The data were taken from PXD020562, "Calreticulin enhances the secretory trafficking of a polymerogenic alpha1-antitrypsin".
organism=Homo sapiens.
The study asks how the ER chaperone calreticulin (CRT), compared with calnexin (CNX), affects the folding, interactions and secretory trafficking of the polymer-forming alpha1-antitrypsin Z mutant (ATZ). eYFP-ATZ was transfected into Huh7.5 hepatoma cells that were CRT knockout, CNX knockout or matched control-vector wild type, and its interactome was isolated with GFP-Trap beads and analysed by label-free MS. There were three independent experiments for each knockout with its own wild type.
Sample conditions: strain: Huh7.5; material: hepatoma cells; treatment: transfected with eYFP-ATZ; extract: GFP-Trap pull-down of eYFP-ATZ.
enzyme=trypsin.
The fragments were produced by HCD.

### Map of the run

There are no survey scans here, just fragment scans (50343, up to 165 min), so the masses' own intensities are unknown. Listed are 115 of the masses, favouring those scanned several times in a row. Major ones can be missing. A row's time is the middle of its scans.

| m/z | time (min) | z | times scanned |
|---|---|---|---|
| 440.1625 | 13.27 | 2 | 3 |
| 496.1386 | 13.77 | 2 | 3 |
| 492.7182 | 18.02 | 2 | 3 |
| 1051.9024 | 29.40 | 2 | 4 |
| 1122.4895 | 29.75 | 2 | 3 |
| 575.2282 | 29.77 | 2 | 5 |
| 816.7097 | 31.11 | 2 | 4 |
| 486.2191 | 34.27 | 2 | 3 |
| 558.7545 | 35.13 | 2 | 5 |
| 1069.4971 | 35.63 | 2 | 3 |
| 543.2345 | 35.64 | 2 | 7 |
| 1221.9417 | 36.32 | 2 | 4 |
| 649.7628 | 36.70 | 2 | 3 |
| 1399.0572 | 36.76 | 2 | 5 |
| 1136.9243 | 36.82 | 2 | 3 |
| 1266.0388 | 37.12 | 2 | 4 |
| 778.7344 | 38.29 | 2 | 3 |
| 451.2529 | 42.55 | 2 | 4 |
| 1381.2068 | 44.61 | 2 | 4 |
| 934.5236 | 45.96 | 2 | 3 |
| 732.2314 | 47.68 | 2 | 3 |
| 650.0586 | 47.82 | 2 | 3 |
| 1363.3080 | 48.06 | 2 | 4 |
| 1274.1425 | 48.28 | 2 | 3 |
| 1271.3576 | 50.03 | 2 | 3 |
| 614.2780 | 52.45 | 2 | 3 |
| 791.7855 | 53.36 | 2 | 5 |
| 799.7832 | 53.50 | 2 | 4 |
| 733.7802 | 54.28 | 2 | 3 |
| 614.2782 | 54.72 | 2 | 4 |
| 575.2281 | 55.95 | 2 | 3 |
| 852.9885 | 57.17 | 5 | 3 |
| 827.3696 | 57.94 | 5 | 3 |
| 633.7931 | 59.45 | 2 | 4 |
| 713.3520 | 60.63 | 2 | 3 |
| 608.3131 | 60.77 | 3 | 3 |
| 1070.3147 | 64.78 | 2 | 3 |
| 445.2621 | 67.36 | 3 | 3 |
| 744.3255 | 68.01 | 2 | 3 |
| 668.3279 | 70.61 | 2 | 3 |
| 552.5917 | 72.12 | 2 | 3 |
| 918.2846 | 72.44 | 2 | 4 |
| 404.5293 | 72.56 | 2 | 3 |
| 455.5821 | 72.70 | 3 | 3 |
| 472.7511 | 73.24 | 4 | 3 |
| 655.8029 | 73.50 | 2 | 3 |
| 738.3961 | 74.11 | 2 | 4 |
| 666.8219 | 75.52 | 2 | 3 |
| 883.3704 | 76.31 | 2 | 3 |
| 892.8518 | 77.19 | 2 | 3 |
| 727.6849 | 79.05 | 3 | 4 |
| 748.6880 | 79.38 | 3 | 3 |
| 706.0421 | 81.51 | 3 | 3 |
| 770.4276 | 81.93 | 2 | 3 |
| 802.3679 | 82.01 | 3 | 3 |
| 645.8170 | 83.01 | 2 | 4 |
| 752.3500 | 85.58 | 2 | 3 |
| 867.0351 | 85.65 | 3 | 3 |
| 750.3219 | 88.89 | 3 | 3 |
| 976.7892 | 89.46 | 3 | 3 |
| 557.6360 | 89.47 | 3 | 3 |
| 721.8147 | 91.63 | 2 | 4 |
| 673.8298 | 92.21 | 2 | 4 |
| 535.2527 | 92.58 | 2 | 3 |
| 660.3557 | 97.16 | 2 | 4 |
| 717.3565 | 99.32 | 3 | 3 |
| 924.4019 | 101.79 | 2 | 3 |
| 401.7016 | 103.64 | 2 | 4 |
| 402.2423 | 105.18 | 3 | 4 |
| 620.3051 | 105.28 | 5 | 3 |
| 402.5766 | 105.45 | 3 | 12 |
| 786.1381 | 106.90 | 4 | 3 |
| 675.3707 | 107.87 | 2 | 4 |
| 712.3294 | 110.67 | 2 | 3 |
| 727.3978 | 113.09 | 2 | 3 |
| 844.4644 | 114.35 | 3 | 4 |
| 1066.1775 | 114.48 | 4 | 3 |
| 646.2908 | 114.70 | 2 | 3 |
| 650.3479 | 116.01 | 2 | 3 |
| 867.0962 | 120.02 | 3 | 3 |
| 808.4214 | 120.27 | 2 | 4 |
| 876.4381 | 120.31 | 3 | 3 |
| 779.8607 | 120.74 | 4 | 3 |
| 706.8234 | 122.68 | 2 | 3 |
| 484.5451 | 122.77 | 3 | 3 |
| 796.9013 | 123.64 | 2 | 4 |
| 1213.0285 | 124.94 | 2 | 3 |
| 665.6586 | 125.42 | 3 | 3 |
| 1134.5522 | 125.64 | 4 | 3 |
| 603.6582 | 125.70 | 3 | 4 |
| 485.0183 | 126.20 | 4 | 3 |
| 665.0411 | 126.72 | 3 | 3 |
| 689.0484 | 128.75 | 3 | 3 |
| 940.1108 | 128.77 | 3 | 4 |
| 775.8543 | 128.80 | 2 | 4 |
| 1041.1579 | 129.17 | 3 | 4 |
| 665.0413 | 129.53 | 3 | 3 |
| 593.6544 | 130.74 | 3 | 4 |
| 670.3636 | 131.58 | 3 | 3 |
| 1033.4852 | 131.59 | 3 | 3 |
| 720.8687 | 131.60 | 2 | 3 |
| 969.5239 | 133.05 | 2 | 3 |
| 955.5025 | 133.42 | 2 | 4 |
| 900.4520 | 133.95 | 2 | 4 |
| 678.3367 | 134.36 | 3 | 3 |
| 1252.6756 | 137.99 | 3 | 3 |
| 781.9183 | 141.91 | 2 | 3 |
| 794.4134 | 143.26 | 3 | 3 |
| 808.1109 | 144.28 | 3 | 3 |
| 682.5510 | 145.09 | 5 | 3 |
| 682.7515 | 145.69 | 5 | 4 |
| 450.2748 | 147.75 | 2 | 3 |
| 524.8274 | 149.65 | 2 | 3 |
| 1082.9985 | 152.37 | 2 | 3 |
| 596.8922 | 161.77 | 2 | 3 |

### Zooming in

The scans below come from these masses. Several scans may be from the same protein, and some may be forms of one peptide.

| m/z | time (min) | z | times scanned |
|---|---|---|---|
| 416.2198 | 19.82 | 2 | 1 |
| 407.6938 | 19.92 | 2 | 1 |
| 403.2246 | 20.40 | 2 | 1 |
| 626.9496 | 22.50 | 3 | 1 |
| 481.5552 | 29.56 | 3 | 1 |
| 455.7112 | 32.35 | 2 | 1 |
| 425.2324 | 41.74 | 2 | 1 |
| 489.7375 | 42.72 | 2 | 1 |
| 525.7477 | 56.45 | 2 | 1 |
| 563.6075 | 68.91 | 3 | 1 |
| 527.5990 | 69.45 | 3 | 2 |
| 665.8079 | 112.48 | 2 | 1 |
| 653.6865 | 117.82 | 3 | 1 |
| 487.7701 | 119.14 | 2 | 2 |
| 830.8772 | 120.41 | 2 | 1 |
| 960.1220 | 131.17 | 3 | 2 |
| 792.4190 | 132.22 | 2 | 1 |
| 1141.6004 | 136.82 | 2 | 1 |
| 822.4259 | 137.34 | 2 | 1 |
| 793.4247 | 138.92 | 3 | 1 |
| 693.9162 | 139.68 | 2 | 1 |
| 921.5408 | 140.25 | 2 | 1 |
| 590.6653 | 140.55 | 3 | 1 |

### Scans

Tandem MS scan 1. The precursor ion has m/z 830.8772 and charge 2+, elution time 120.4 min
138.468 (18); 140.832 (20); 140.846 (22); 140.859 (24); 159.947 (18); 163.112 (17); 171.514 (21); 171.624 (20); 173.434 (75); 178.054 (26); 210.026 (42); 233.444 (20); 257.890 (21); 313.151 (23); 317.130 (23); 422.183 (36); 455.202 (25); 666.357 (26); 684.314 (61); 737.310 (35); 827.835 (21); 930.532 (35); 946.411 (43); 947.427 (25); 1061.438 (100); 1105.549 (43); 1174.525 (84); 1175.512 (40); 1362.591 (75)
Fragment assignments: 422.183 [y3 +C(+57.02)SR] | 684.314 [y5 +YV] | 946.411 [y7 +FD] | 1061.438 [y8 +D] | 1174.525 [y9 +L] | 1362.591 [y11 +GM] | 737.310 [y12-NH3^2+] | 317.130 [QGM internal]
Hits:
  AVQGMLDFDYVC(+57.02)SR (strong, 90%)

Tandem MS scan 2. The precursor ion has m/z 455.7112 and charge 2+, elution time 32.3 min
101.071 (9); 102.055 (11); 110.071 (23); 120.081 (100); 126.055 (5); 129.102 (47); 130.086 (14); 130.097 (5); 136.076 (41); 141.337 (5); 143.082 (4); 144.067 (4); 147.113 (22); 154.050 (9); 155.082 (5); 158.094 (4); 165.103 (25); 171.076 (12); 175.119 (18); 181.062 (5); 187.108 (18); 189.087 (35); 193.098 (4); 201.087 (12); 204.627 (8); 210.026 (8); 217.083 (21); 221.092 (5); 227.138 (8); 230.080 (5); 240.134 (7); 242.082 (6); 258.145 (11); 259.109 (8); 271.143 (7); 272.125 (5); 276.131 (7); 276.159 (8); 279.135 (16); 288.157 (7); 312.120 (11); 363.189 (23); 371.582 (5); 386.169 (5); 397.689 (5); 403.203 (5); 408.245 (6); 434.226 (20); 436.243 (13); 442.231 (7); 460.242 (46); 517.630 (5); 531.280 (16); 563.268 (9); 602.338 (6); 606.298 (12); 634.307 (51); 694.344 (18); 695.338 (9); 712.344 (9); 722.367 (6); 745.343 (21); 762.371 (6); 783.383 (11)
Fragment assignments: 147.113 [y1 +K] | 276.159 [y2 +E] | 363.189 [y3 +S] | 460.242 [y4 +P] | 531.280 [y5 +A] | 694.344 [y6 +Y] | 217.083 [b2 +SE] | 129.102 [y1-H2O] | 130.086 [y1-NH3] | 258.145 [y2-H2O] | 442.231 [y4-H2O] | 189.087 [a2] | 102.055 [imm(E)] | 136.076 [imm(Y)]
Hits:
  SEYAPSEK (very strong, 99%)

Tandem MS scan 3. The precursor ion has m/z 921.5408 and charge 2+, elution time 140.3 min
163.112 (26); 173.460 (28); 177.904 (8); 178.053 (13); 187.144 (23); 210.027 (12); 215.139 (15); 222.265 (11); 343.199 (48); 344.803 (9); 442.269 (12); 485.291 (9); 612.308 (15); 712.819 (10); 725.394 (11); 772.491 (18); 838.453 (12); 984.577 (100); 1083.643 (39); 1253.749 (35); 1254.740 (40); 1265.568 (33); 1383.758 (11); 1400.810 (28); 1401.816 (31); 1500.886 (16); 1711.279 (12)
Fragment assignments: 772.491 [y7] | 984.577 [y9 +PD] | 1083.643 [y10 +V] | 1253.749 [y12 +GI] | 1400.810 [y13 +F] | 215.139 [b2 +TL] | 343.199 [b3 +Q] | 442.269 [b4 +V] | 187.144 [a2] | 1401.816 [y13 M+1]
Hits:
  TLQVFGIVPDGTLQLLK (strong, 90%)

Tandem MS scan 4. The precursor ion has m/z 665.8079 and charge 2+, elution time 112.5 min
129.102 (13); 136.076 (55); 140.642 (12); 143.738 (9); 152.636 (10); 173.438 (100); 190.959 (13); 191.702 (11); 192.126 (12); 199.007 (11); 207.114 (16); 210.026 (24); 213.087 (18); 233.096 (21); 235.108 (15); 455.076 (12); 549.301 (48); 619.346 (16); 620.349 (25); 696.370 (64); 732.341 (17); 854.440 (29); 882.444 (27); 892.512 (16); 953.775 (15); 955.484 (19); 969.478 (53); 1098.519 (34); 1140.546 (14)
Fragment assignments: 549.301 [y5] | 696.370 [y6 +F] | 882.444 [y7 +W] | 969.478 [y8 +S] | 1098.519 [y9 +E] | 233.096 [b2 +MT]
Hits:
  MTESWFSSLSR (very strong, 99%)

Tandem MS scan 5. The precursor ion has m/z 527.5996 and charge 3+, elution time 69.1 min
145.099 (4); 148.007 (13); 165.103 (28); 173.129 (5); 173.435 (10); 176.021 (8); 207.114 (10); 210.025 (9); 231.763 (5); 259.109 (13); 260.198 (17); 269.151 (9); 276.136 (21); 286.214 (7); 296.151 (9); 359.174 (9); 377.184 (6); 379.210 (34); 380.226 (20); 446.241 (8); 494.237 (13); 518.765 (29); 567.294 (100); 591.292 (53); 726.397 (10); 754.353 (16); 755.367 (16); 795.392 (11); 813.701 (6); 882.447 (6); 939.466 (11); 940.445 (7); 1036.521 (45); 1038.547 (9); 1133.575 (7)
Fragment assignments: 379.210 [y3 +GFR] | 494.237 [y4 +N(+0.98)] | 591.292 [y5 +P] | 296.151 [y5^2+] | 754.353 [y6 +Y] | 882.447 [y7 +K] | 939.466 [y8 +G] | 1036.521 [y9 +P] | 518.765 [y9^2+] | 1133.575 [y10 +P] | 567.294 [y10^2+] | 276.136 [b2 +FQ] | 377.184 [b3 +T] | 259.109 [b2-NH3] | 359.174 [b3-H2O] | 446.241 [PGKY internal]
Hits:
  FQTAPPGKYPN(+0.98)GFR (very strong, 99%)

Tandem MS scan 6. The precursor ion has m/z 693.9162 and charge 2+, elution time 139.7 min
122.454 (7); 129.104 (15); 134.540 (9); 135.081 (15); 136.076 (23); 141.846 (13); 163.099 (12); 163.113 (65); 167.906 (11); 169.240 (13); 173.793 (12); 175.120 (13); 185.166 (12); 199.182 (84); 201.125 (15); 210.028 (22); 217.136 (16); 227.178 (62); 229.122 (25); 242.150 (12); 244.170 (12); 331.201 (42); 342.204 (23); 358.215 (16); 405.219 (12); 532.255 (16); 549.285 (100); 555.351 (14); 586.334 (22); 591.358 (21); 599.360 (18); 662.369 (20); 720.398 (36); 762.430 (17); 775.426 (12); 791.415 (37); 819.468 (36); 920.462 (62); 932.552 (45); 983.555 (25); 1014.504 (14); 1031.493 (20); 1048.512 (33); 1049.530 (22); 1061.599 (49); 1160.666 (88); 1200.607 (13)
Fragment assignments: 244.170 [y2 +PK] | 331.201 [y3 +S] | 591.358 [y5 +FI] | 720.398 [y6 +E] | 819.468 [y7 +V] | 932.552 [y8 +L] | 1061.599 [y9 +E] | 1160.666 [y10 +V] | 227.178 [b2 +II] | 129.104 [y1-H2O] | 199.182 [a2] | 342.204 [IVE internal]
Hits:
  IIVELVEFISPK (very strong, 99%)

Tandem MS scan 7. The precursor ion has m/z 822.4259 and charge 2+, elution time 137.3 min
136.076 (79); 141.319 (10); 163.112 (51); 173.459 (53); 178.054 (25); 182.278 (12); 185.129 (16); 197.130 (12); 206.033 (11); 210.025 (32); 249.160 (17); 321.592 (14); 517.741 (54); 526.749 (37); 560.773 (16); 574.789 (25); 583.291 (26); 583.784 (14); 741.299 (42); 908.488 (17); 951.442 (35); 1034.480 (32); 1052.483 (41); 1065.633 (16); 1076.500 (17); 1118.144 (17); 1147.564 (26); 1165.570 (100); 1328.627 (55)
Fragment assignments: 185.129 [b2 +AL] | 741.299 [b7] | 951.442 [b9 +PI] | 1052.483 [b10 +T] | 526.749 [b10^2+] | 1165.570 [b11 +L] | 583.291 [b11^2+] | 1328.627 [b12 +Y] | 1034.480 [b10-H2O] | 517.741 [b10-H2O^2+] | 1147.564 [b11-H2O] | 136.076 [imm(Y)]
Hits:
  ALGSDHC(+57.02)PITLYLAL (strong, 90%)

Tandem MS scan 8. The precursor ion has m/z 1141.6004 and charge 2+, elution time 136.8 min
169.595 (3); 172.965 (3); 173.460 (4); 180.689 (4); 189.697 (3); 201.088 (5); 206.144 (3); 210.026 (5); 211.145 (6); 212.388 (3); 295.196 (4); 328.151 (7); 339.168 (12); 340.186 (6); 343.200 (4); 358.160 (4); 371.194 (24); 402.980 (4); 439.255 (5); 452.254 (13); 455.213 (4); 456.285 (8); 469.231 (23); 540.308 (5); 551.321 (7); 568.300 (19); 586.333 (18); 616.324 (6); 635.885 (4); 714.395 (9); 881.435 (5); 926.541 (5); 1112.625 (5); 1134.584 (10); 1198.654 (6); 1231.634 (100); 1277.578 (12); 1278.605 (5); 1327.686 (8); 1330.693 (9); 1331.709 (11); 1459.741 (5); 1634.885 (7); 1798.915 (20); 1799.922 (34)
Fragment assignments: 1134.584 [y9] | 1231.634 [y10 +P] | 616.324 [y10^2+] | 1330.693 [y11 +V] | 1459.741 [y12 +E] | 1798.915 [y15 +PLE] | 201.088 [b2 +AE] | 371.194 [b4 +LG] | 343.200 [a4] | 340.186 [PLE internal] | 358.160 [EEV internal] | 455.213 [EEVP internal] | 469.231 [PLEE internal] | 568.300 [PLEEV internal] | 1799.922 [y15 M+1]
Hits:
  AELGIPLEEVPPEEINYLTR (strong, 90%)

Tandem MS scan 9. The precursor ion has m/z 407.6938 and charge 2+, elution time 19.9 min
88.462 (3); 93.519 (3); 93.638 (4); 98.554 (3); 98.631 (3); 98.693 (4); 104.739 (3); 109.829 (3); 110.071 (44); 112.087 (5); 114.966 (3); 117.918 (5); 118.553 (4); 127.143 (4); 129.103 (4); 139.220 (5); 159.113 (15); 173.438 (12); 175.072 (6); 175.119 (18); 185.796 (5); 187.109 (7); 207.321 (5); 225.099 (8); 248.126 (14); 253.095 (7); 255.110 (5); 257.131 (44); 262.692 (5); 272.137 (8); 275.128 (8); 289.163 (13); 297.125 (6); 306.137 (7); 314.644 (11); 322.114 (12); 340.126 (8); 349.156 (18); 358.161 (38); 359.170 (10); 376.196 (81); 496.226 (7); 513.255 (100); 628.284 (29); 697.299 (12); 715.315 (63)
Fragment assignments: 175.119 [y1 +R] | 289.163 [y2 +N] | 376.196 [y3 +S] | 513.255 [y4 +H] | 257.131 [y4^2+] | 628.284 [y5 +D] | 314.644 [y5^2+] | 715.315 [y6 +S] | 358.161 [y6^2+] | 187.109 [b2 +VS] | 272.137 [y2-NH3] | 359.170 [y3-NH3] | 496.226 [y4-NH3] | 248.126 [y4-H2O^2+] | 697.299 [y6-H2O] | 349.156 [y6-H2O^2+] | 159.113 [a2] | 225.099 [HS internal] | 253.095 [DH internal] | 322.114 [SDH-H2O internal] | 340.126 [SDH internal] | 110.071 [imm(H)] | 112.087 [imm(R-NH3)]
Hits:
  VSDHSNR (very strong, 99%)

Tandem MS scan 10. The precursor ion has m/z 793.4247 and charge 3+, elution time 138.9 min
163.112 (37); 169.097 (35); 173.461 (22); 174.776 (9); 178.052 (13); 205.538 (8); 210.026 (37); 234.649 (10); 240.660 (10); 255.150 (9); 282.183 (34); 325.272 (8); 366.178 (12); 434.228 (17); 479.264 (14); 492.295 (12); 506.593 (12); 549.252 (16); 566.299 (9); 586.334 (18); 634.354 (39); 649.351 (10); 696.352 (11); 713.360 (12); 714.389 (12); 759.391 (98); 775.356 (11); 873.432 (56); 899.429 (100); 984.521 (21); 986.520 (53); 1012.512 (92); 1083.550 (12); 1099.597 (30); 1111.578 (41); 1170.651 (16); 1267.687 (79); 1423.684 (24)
Fragment assignments: 434.228 [y4] | 549.252 [y5 +D] | 759.391 [y7 +PL] | 873.432 [y8 +N] | 986.520 [y9 +I] | 1099.597 [y10 +I] | 1170.651 [y11 +A] | 1267.687 [y12 +P] | 634.354 [y12^2+] | 366.178 [b3 +IDH] | 479.264 [b4 +L] | 566.299 [b5 +S] | 713.360 [b6 +F] | 899.429 [b8 +GE] | 1012.512 [b9 +L] | 1111.578 [b10 +V] | 984.521 [a9] | 169.097 [PA internal] | 282.183 [PAI internal]
Hits:
  IDHLSFGELVPAIINPLDGTEK (very strong, 99%)

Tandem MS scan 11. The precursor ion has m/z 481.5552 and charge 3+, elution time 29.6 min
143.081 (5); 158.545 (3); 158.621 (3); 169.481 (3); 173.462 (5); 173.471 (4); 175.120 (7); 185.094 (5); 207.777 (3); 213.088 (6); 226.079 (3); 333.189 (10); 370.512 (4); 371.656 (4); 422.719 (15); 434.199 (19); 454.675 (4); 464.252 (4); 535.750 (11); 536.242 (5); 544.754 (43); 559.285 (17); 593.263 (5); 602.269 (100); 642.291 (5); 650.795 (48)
Fragment assignments: 175.120 [y1 +R] | 333.189 [y3 +SA] | 559.285 [y5 +PE] | 422.719 [y7^2+ +RE] | 544.754 [y9^2+ +ED] | 602.269 [y10^2+ +D] | 650.795 [y11^2+ +P] | 434.199 [y11^3+] | 143.081 [b2 +AA] | 535.750 [y9-H2O^2+] | 536.242 [y9-NH3^2+] | 593.263 [y10-H2O^2+] | 185.094 [PD-CO internal] | 213.088 [PD internal]
Hits:
  AAPDEDREPESAR (very strong, 99%)

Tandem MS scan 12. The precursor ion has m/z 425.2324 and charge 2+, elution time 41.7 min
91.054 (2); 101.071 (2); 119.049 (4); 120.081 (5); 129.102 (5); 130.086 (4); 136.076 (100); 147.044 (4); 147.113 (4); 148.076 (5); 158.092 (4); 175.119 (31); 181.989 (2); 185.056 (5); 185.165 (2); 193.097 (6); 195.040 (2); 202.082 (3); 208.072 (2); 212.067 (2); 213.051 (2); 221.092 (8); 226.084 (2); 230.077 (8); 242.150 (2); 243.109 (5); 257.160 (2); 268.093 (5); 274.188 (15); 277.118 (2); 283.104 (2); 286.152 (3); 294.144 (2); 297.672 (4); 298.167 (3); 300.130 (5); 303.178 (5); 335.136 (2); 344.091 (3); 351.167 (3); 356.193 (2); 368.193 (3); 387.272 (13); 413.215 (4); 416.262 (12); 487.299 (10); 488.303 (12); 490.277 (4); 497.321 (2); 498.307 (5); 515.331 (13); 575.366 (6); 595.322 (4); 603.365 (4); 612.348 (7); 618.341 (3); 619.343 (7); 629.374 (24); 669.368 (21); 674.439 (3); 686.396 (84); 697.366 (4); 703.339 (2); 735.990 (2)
Fragment assignments: 175.119 [y1 +R] | 274.188 [y2 +V] | 387.272 [y3 +L] | 515.331 [y4 +Q] | 629.374 [y5 +N] | 686.396 [y6 +G] | 221.092 [b2 +YG] | 335.136 [b3 +N] | 158.092 [y1-NH3] | 257.160 [y2-NH3] | 497.321 [y4-H2O] | 498.307 [y4-NH3] | 612.348 [y5-NH3] | 669.368 [y6-NH3] | 193.097 [a2] | 242.150 [QL internal] | 243.109 [NQ internal] | 300.130 [GNQ internal] | 356.193 [NQL internal] | 413.215 [GNQL internal] | 101.071 [imm(Q)] | 136.076 [imm(Y)]
Hits:
  YGNQLVR (very strong, 99%)

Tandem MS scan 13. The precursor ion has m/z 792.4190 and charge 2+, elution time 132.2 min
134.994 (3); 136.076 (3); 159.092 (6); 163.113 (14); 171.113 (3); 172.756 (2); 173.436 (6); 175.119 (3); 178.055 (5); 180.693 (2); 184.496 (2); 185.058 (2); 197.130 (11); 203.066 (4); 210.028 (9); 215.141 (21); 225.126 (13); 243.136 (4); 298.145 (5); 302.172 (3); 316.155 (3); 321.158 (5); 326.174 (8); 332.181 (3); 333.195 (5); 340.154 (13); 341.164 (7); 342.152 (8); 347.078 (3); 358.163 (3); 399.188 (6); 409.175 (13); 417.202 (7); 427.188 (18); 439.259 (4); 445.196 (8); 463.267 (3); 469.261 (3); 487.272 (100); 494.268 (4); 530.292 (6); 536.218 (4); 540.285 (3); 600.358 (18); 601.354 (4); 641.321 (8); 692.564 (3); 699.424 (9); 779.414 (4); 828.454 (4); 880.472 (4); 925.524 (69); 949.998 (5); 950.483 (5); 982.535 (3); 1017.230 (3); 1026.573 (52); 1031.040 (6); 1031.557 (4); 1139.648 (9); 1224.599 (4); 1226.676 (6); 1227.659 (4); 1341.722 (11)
Fragment assignments: 333.195 [y2 +WK] | 487.272 [y4 +PG] | 600.358 [y5 +L] | 699.424 [y6 +V] | 828.454 [y7 +E] | 925.524 [y8 +P] | 463.267 [y8^2+] | 1026.573 [y9 +T] | 1139.648 [y10 +I] | 1226.676 [y11 +S] | 1341.722 [y12 +D] | 243.136 [b2 +EL] | 358.163 [b3 +D] | 445.196 [b4 +S] | 469.261 [y4-H2O] | 225.126 [b2-H2O] | 340.154 [b3-H2O] | 427.188 [b4-H2O] | 641.321 [b6-H2O] | 215.141 [a2] | 417.202 [a4] | 185.058 [DS-H2O internal] | 203.066 [DS internal] | 298.145 [LDS-H2O internal] | 302.172 [SIT internal] | 316.155 [LDS internal] | 326.174 [PEV internal] | 341.164 [PGW internal] | 439.259 [PEVL internal] | 159.092 [imm(W)]
Hits:
  ELDSITPEVLPGWK (very strong, 99%)

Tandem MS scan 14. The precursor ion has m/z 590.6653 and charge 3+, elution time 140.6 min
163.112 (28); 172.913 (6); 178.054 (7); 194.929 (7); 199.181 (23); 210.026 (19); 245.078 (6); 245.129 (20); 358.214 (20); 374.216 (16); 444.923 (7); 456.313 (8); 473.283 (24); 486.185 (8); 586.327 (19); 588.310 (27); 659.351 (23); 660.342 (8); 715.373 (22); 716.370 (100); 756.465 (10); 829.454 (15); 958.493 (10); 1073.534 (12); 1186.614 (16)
Fragment assignments: 374.216 [y3 +QAR] | 473.283 [y4 +V] | 588.310 [y5 +D] | 659.351 [y6 +A] | 716.370 [y7 +G] | 829.454 [y8 +I] | 958.493 [y9 +E] | 1073.534 [y10 +D] | 1186.614 [y11 +L] | 715.373 [y13-NH3^2+] | 199.181 [a2] | 245.078 [DE internal] | 245.129 [PF internal] | 358.214 [IPF internal] | 586.327 [PFILD internal]
Hits:
  IIPFILDEIGADVQAR (very strong, 99%)

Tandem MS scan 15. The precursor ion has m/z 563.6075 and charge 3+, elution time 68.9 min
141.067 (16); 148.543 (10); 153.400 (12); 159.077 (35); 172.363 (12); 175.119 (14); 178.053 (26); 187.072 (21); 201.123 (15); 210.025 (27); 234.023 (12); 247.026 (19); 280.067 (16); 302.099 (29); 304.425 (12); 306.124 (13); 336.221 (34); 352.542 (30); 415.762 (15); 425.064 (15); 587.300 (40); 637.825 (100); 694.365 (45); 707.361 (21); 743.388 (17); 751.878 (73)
Fragment assignments: 175.119 [y1 +R] | 336.221 [y6^2+] | 587.300 [y10^2+] | 637.825 [y11^2+ +T] | 694.365 [y12^2+ +L] | 751.878 [y13^2+ +D] | 187.072 [b2 +GE] | 302.099 [b3 +D] | 159.077 [a2]
Hits:
  GEDLTEEEDGGIIRR (strong, 90%)

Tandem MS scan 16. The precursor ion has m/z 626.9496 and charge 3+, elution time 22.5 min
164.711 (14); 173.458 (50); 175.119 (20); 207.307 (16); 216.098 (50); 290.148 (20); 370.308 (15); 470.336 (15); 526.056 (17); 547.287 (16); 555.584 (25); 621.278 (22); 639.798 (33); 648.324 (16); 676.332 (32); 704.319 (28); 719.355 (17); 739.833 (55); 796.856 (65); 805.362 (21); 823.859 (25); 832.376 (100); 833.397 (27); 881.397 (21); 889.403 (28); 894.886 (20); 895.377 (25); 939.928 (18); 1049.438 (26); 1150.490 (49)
Fragment assignments: 175.119 [y1 +R] | 290.148 [y2 +D] | 547.287 [y4 +KE] | 676.332 [y5 +E] | 805.362 [y6 +E] | 1049.438 [y8 +DE] | 1150.490 [y9 +T] | 639.798 [y10^2+ +K] | 704.319 [y11^2+ +E] | 739.833 [y12^2+ +A] | 796.856 [y13^2+ +N] | 832.376 [y14^2+ +A] | 889.403 [y15^2+ +N] | 216.098 [b2 +TN] | 823.859 [y14-NH3^2+] | 621.278 [parent-NH3^3+] | 939.928 [parent^2+]
Hits:
  TNANAEKTDEEEKEDR (very strong, 99%)

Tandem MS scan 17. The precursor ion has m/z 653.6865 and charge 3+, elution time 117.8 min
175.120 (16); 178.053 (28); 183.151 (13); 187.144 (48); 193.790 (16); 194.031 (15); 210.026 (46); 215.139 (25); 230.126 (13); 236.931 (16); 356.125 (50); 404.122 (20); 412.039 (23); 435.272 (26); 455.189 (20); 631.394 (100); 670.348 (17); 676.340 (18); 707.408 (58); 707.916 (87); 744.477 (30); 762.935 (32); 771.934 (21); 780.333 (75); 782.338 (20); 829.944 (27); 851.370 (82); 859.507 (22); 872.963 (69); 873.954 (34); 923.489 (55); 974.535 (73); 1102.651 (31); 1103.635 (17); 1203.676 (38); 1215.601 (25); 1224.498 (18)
Fragment assignments: 175.120 [y1 +R] | 435.272 [y3 +FL] | 631.394 [y5 +PV] | 744.477 [y6 +I] | 859.507 [y7 +D] | 974.535 [y8 +D] | 1203.676 [y10 +TK] | 707.408 [y12^2+ +PL] | 771.934 [y13^2+ +E] | 872.963 [y15^2+ +SD] | 923.489 [y16^2+ +T] | 215.139 [b2 +IT] | 762.935 [y13-H2O^2+] | 187.144 [a2] | 707.916 [y12^2+ M+1]
Hits:
  ITSDEPLTKDDIPVFLR (very strong, 99%)

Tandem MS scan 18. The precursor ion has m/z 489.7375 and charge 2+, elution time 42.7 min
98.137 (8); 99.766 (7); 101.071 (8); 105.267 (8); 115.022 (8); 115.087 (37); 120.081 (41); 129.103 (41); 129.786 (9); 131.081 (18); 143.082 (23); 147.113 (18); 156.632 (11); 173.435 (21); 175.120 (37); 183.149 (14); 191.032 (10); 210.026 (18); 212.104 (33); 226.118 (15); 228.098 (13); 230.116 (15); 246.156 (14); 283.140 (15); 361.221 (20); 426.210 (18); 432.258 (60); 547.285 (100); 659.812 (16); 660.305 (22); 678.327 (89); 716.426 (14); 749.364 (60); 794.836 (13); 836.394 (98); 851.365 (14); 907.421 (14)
Fragment assignments: 175.120 [y1 +R] | 361.221 [y3 +VS] | 432.258 [y4 +A] | 547.285 [y5 +D] | 678.327 [y6 +M] | 749.364 [y7 +A] | 836.394 [y8 +S] | 143.082 [b2 +AA] | 230.116 [b3 +S] | 212.104 [b3-H2O] | 283.140 [b4-H2O] | 115.087 [a2]
Hits:
  AASAMDAVSR (very strong, 99%)

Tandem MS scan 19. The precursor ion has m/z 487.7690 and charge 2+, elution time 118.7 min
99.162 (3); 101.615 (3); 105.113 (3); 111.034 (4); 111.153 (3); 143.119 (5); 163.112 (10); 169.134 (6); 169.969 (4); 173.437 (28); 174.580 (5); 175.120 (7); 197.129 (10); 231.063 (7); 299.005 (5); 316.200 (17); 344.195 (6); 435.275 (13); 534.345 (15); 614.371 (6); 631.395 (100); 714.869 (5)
Compared with scan 17, the neutral mass is about 984.51 Da lighter. The peaks in common include scan 17's y1, y3 and y5.
Fragment assignments: 175.120 [y1 +R] | 435.275 [y3 +FL] | 534.345 [y4 +V] | 631.395 [y5 +P] | 316.200 [y5^2+] | 231.063 [b2 +DD] | 614.371 [y5-NH3] | 169.134 [PV-CO internal] | 197.129 [PV internal]
Hits:
  DDIPVFLR (very strong, 99%)

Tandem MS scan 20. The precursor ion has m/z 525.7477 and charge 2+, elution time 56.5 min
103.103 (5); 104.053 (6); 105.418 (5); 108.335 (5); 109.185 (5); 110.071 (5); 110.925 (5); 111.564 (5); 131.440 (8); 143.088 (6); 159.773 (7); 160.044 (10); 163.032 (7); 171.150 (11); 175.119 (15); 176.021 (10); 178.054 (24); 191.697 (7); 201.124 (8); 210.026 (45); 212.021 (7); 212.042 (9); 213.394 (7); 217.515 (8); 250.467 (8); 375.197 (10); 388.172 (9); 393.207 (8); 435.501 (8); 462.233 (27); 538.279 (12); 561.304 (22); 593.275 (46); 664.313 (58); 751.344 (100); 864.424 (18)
Fragment assignments: 175.119 [y1 +R] | 375.197 [y3 +AE] | 462.233 [y4 +S] | 593.275 [y5 +M] | 664.313 [y6 +A] | 751.344 [y7 +S] | 864.424 [y8 +L] | 201.124 [LS internal] | 104.053 [imm(M)]
Hits:
  ADLSAMSAER (very strong, 99%)

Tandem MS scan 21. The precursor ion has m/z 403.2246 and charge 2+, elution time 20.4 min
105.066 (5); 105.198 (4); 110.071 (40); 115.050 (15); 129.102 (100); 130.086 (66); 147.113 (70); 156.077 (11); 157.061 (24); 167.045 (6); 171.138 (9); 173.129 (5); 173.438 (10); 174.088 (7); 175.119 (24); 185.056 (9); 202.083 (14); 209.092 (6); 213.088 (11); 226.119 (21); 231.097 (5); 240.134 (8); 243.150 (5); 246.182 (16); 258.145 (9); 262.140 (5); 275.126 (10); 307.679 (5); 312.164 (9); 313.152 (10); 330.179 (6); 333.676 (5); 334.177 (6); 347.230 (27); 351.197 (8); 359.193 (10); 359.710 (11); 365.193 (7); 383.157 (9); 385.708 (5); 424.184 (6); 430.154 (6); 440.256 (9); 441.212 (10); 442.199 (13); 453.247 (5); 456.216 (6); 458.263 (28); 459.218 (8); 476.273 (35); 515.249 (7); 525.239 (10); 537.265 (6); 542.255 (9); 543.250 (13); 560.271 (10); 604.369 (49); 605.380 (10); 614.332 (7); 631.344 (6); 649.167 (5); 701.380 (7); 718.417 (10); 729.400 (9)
Fragment assignments: 147.113 [y1 +K] | 246.182 [y2 +V] | 347.230 [y3 +T] | 476.273 [y4 +E] | 604.369 [y5 +K] | 718.417 [y6 +N] | 359.710 [y6^2+] | 202.083 [b2 +SN] | 330.179 [b3 +K] | 459.218 [b4 +E] | 560.271 [b5 +T] | 129.102 [y1-H2O] | 130.086 [y1-NH3] | 458.263 [y4-H2O] | 701.380 [y6-NH3] | 351.197 [y6-NH3^2+] | 185.056 [b2-NH3] | 313.152 [b3-NH3] | 441.212 [b4-H2O] | 442.199 [b4-NH3] | 542.255 [b5-H2O] | 174.088 [a2] | 213.088 [ET-H2O internal] | 231.097 [ET internal] | 240.134 [KE-H2O internal] | 258.145 [KE internal] | 359.193 [KET internal]
Hits:
  SNKETVK (very strong, 99%)

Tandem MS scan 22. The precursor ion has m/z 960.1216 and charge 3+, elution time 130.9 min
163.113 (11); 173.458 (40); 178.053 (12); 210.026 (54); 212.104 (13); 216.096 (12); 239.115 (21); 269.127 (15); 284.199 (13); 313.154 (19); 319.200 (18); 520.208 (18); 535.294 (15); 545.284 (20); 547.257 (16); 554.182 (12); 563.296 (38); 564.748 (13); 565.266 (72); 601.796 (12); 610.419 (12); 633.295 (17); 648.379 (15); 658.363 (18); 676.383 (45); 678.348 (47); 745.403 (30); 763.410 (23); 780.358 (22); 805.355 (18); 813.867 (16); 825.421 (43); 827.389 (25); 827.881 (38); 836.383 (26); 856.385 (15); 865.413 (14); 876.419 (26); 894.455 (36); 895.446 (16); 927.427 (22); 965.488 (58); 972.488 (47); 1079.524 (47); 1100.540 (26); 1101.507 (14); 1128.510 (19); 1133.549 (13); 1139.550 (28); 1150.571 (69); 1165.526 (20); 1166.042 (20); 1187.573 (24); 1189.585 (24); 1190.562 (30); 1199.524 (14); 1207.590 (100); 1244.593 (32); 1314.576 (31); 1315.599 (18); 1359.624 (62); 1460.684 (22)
Fragment assignments: none made
Hits: no confident match

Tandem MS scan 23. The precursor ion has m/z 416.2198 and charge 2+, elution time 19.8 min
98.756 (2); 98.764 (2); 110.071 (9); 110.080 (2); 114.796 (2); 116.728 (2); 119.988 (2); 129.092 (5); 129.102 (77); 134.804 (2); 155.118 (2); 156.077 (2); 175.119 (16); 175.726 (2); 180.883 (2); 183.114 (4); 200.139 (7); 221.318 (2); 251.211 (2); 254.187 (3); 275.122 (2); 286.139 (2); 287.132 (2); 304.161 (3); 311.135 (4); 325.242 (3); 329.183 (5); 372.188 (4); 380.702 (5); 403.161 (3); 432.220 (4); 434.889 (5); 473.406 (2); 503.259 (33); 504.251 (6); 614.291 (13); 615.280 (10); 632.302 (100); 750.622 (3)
Fragment assignments: 175.119 [y1 +R] | 304.161 [y2 +E] | 432.220 [y3 +Q] | 503.259 [y4 +A] | 632.302 [y5 +E] | 380.702 [y6^2+ +K] | 200.139 [b2 +AK] | 329.183 [b3 +E] | 287.132 [y2-NH3] | 614.291 [y5-H2O] | 615.280 [y5-NH3] | 372.188 [y6-NH3^2+] | 183.114 [b2-NH3]
Hits:
  AKEAQER (very strong, 99%)

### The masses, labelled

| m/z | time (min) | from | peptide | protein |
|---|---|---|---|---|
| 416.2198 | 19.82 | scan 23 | AKEAQER | LRRC59 |
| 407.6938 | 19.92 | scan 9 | VSDHSNR | SEC31A (or a close relative) |
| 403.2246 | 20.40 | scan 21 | SNKETVK | PYCR2 |
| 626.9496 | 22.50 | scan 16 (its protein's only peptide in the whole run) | TNANAEKTDEEEKEDR | DDX19B (rests on one peptide) |
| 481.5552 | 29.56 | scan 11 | AAPDEDREPESAR | ARID3A |
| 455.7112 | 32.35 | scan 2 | SEYAPSEK | PHYH |
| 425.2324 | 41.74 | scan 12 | YGNQLVR | MCM7 |
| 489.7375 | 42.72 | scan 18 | AASAMDAVSR | PPP6R2 |
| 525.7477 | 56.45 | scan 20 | ADLSAMSAER | SERPINB9 |
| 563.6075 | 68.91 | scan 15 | GEDLTEEEDGGIIRR | FKBP4 |
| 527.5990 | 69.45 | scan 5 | FQTAPPGKYPN(+0.98)GFR | SLC25A20 |
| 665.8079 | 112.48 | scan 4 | MTESWFSSLSR | PSMD5 |
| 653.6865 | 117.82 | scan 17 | ITSDEPLTKDDIPVFLR | ATXN10 |
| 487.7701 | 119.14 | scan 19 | DDIPVFLR | ATXN10 |
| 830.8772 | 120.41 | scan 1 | AVQGMLDFDYVC(+57.02)SR | ACLY |
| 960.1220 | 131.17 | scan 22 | unassigned | - |
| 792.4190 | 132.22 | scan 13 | ELDSITPEVLPGWK | IMMT |
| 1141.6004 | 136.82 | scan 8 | AELGIPLEEVPPEEINYLTR | IDI1 |
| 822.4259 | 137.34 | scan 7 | ALGSDHC(+57.02)PITLYLAL | APEX1 |
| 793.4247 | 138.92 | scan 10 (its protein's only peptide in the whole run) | IDHLSFGELVPAIINPLDGTEK | ERGIC2 (rests on one peptide) |
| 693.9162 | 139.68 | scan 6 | IIVELVEFISPK | NGLY1 |
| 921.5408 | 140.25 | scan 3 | TLQVFGIVPDGTLQLLK | SKP2 |
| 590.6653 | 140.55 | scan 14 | IIPFILDEIGADVQAR | PYCR2 |

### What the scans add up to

- Scans 14 and 21: 2 peptides of Pyrroline-5-carboxylate reductase 2 (PYCR2, Q96C36). These scans cover residues 55-61 and 74-89 of its 320 residues.
- Scans 17 and 19: 2 peptides of Ataxin-10 (ATXN10, Q9UBB4). These scans cover residues 254-270 of its 475 residues.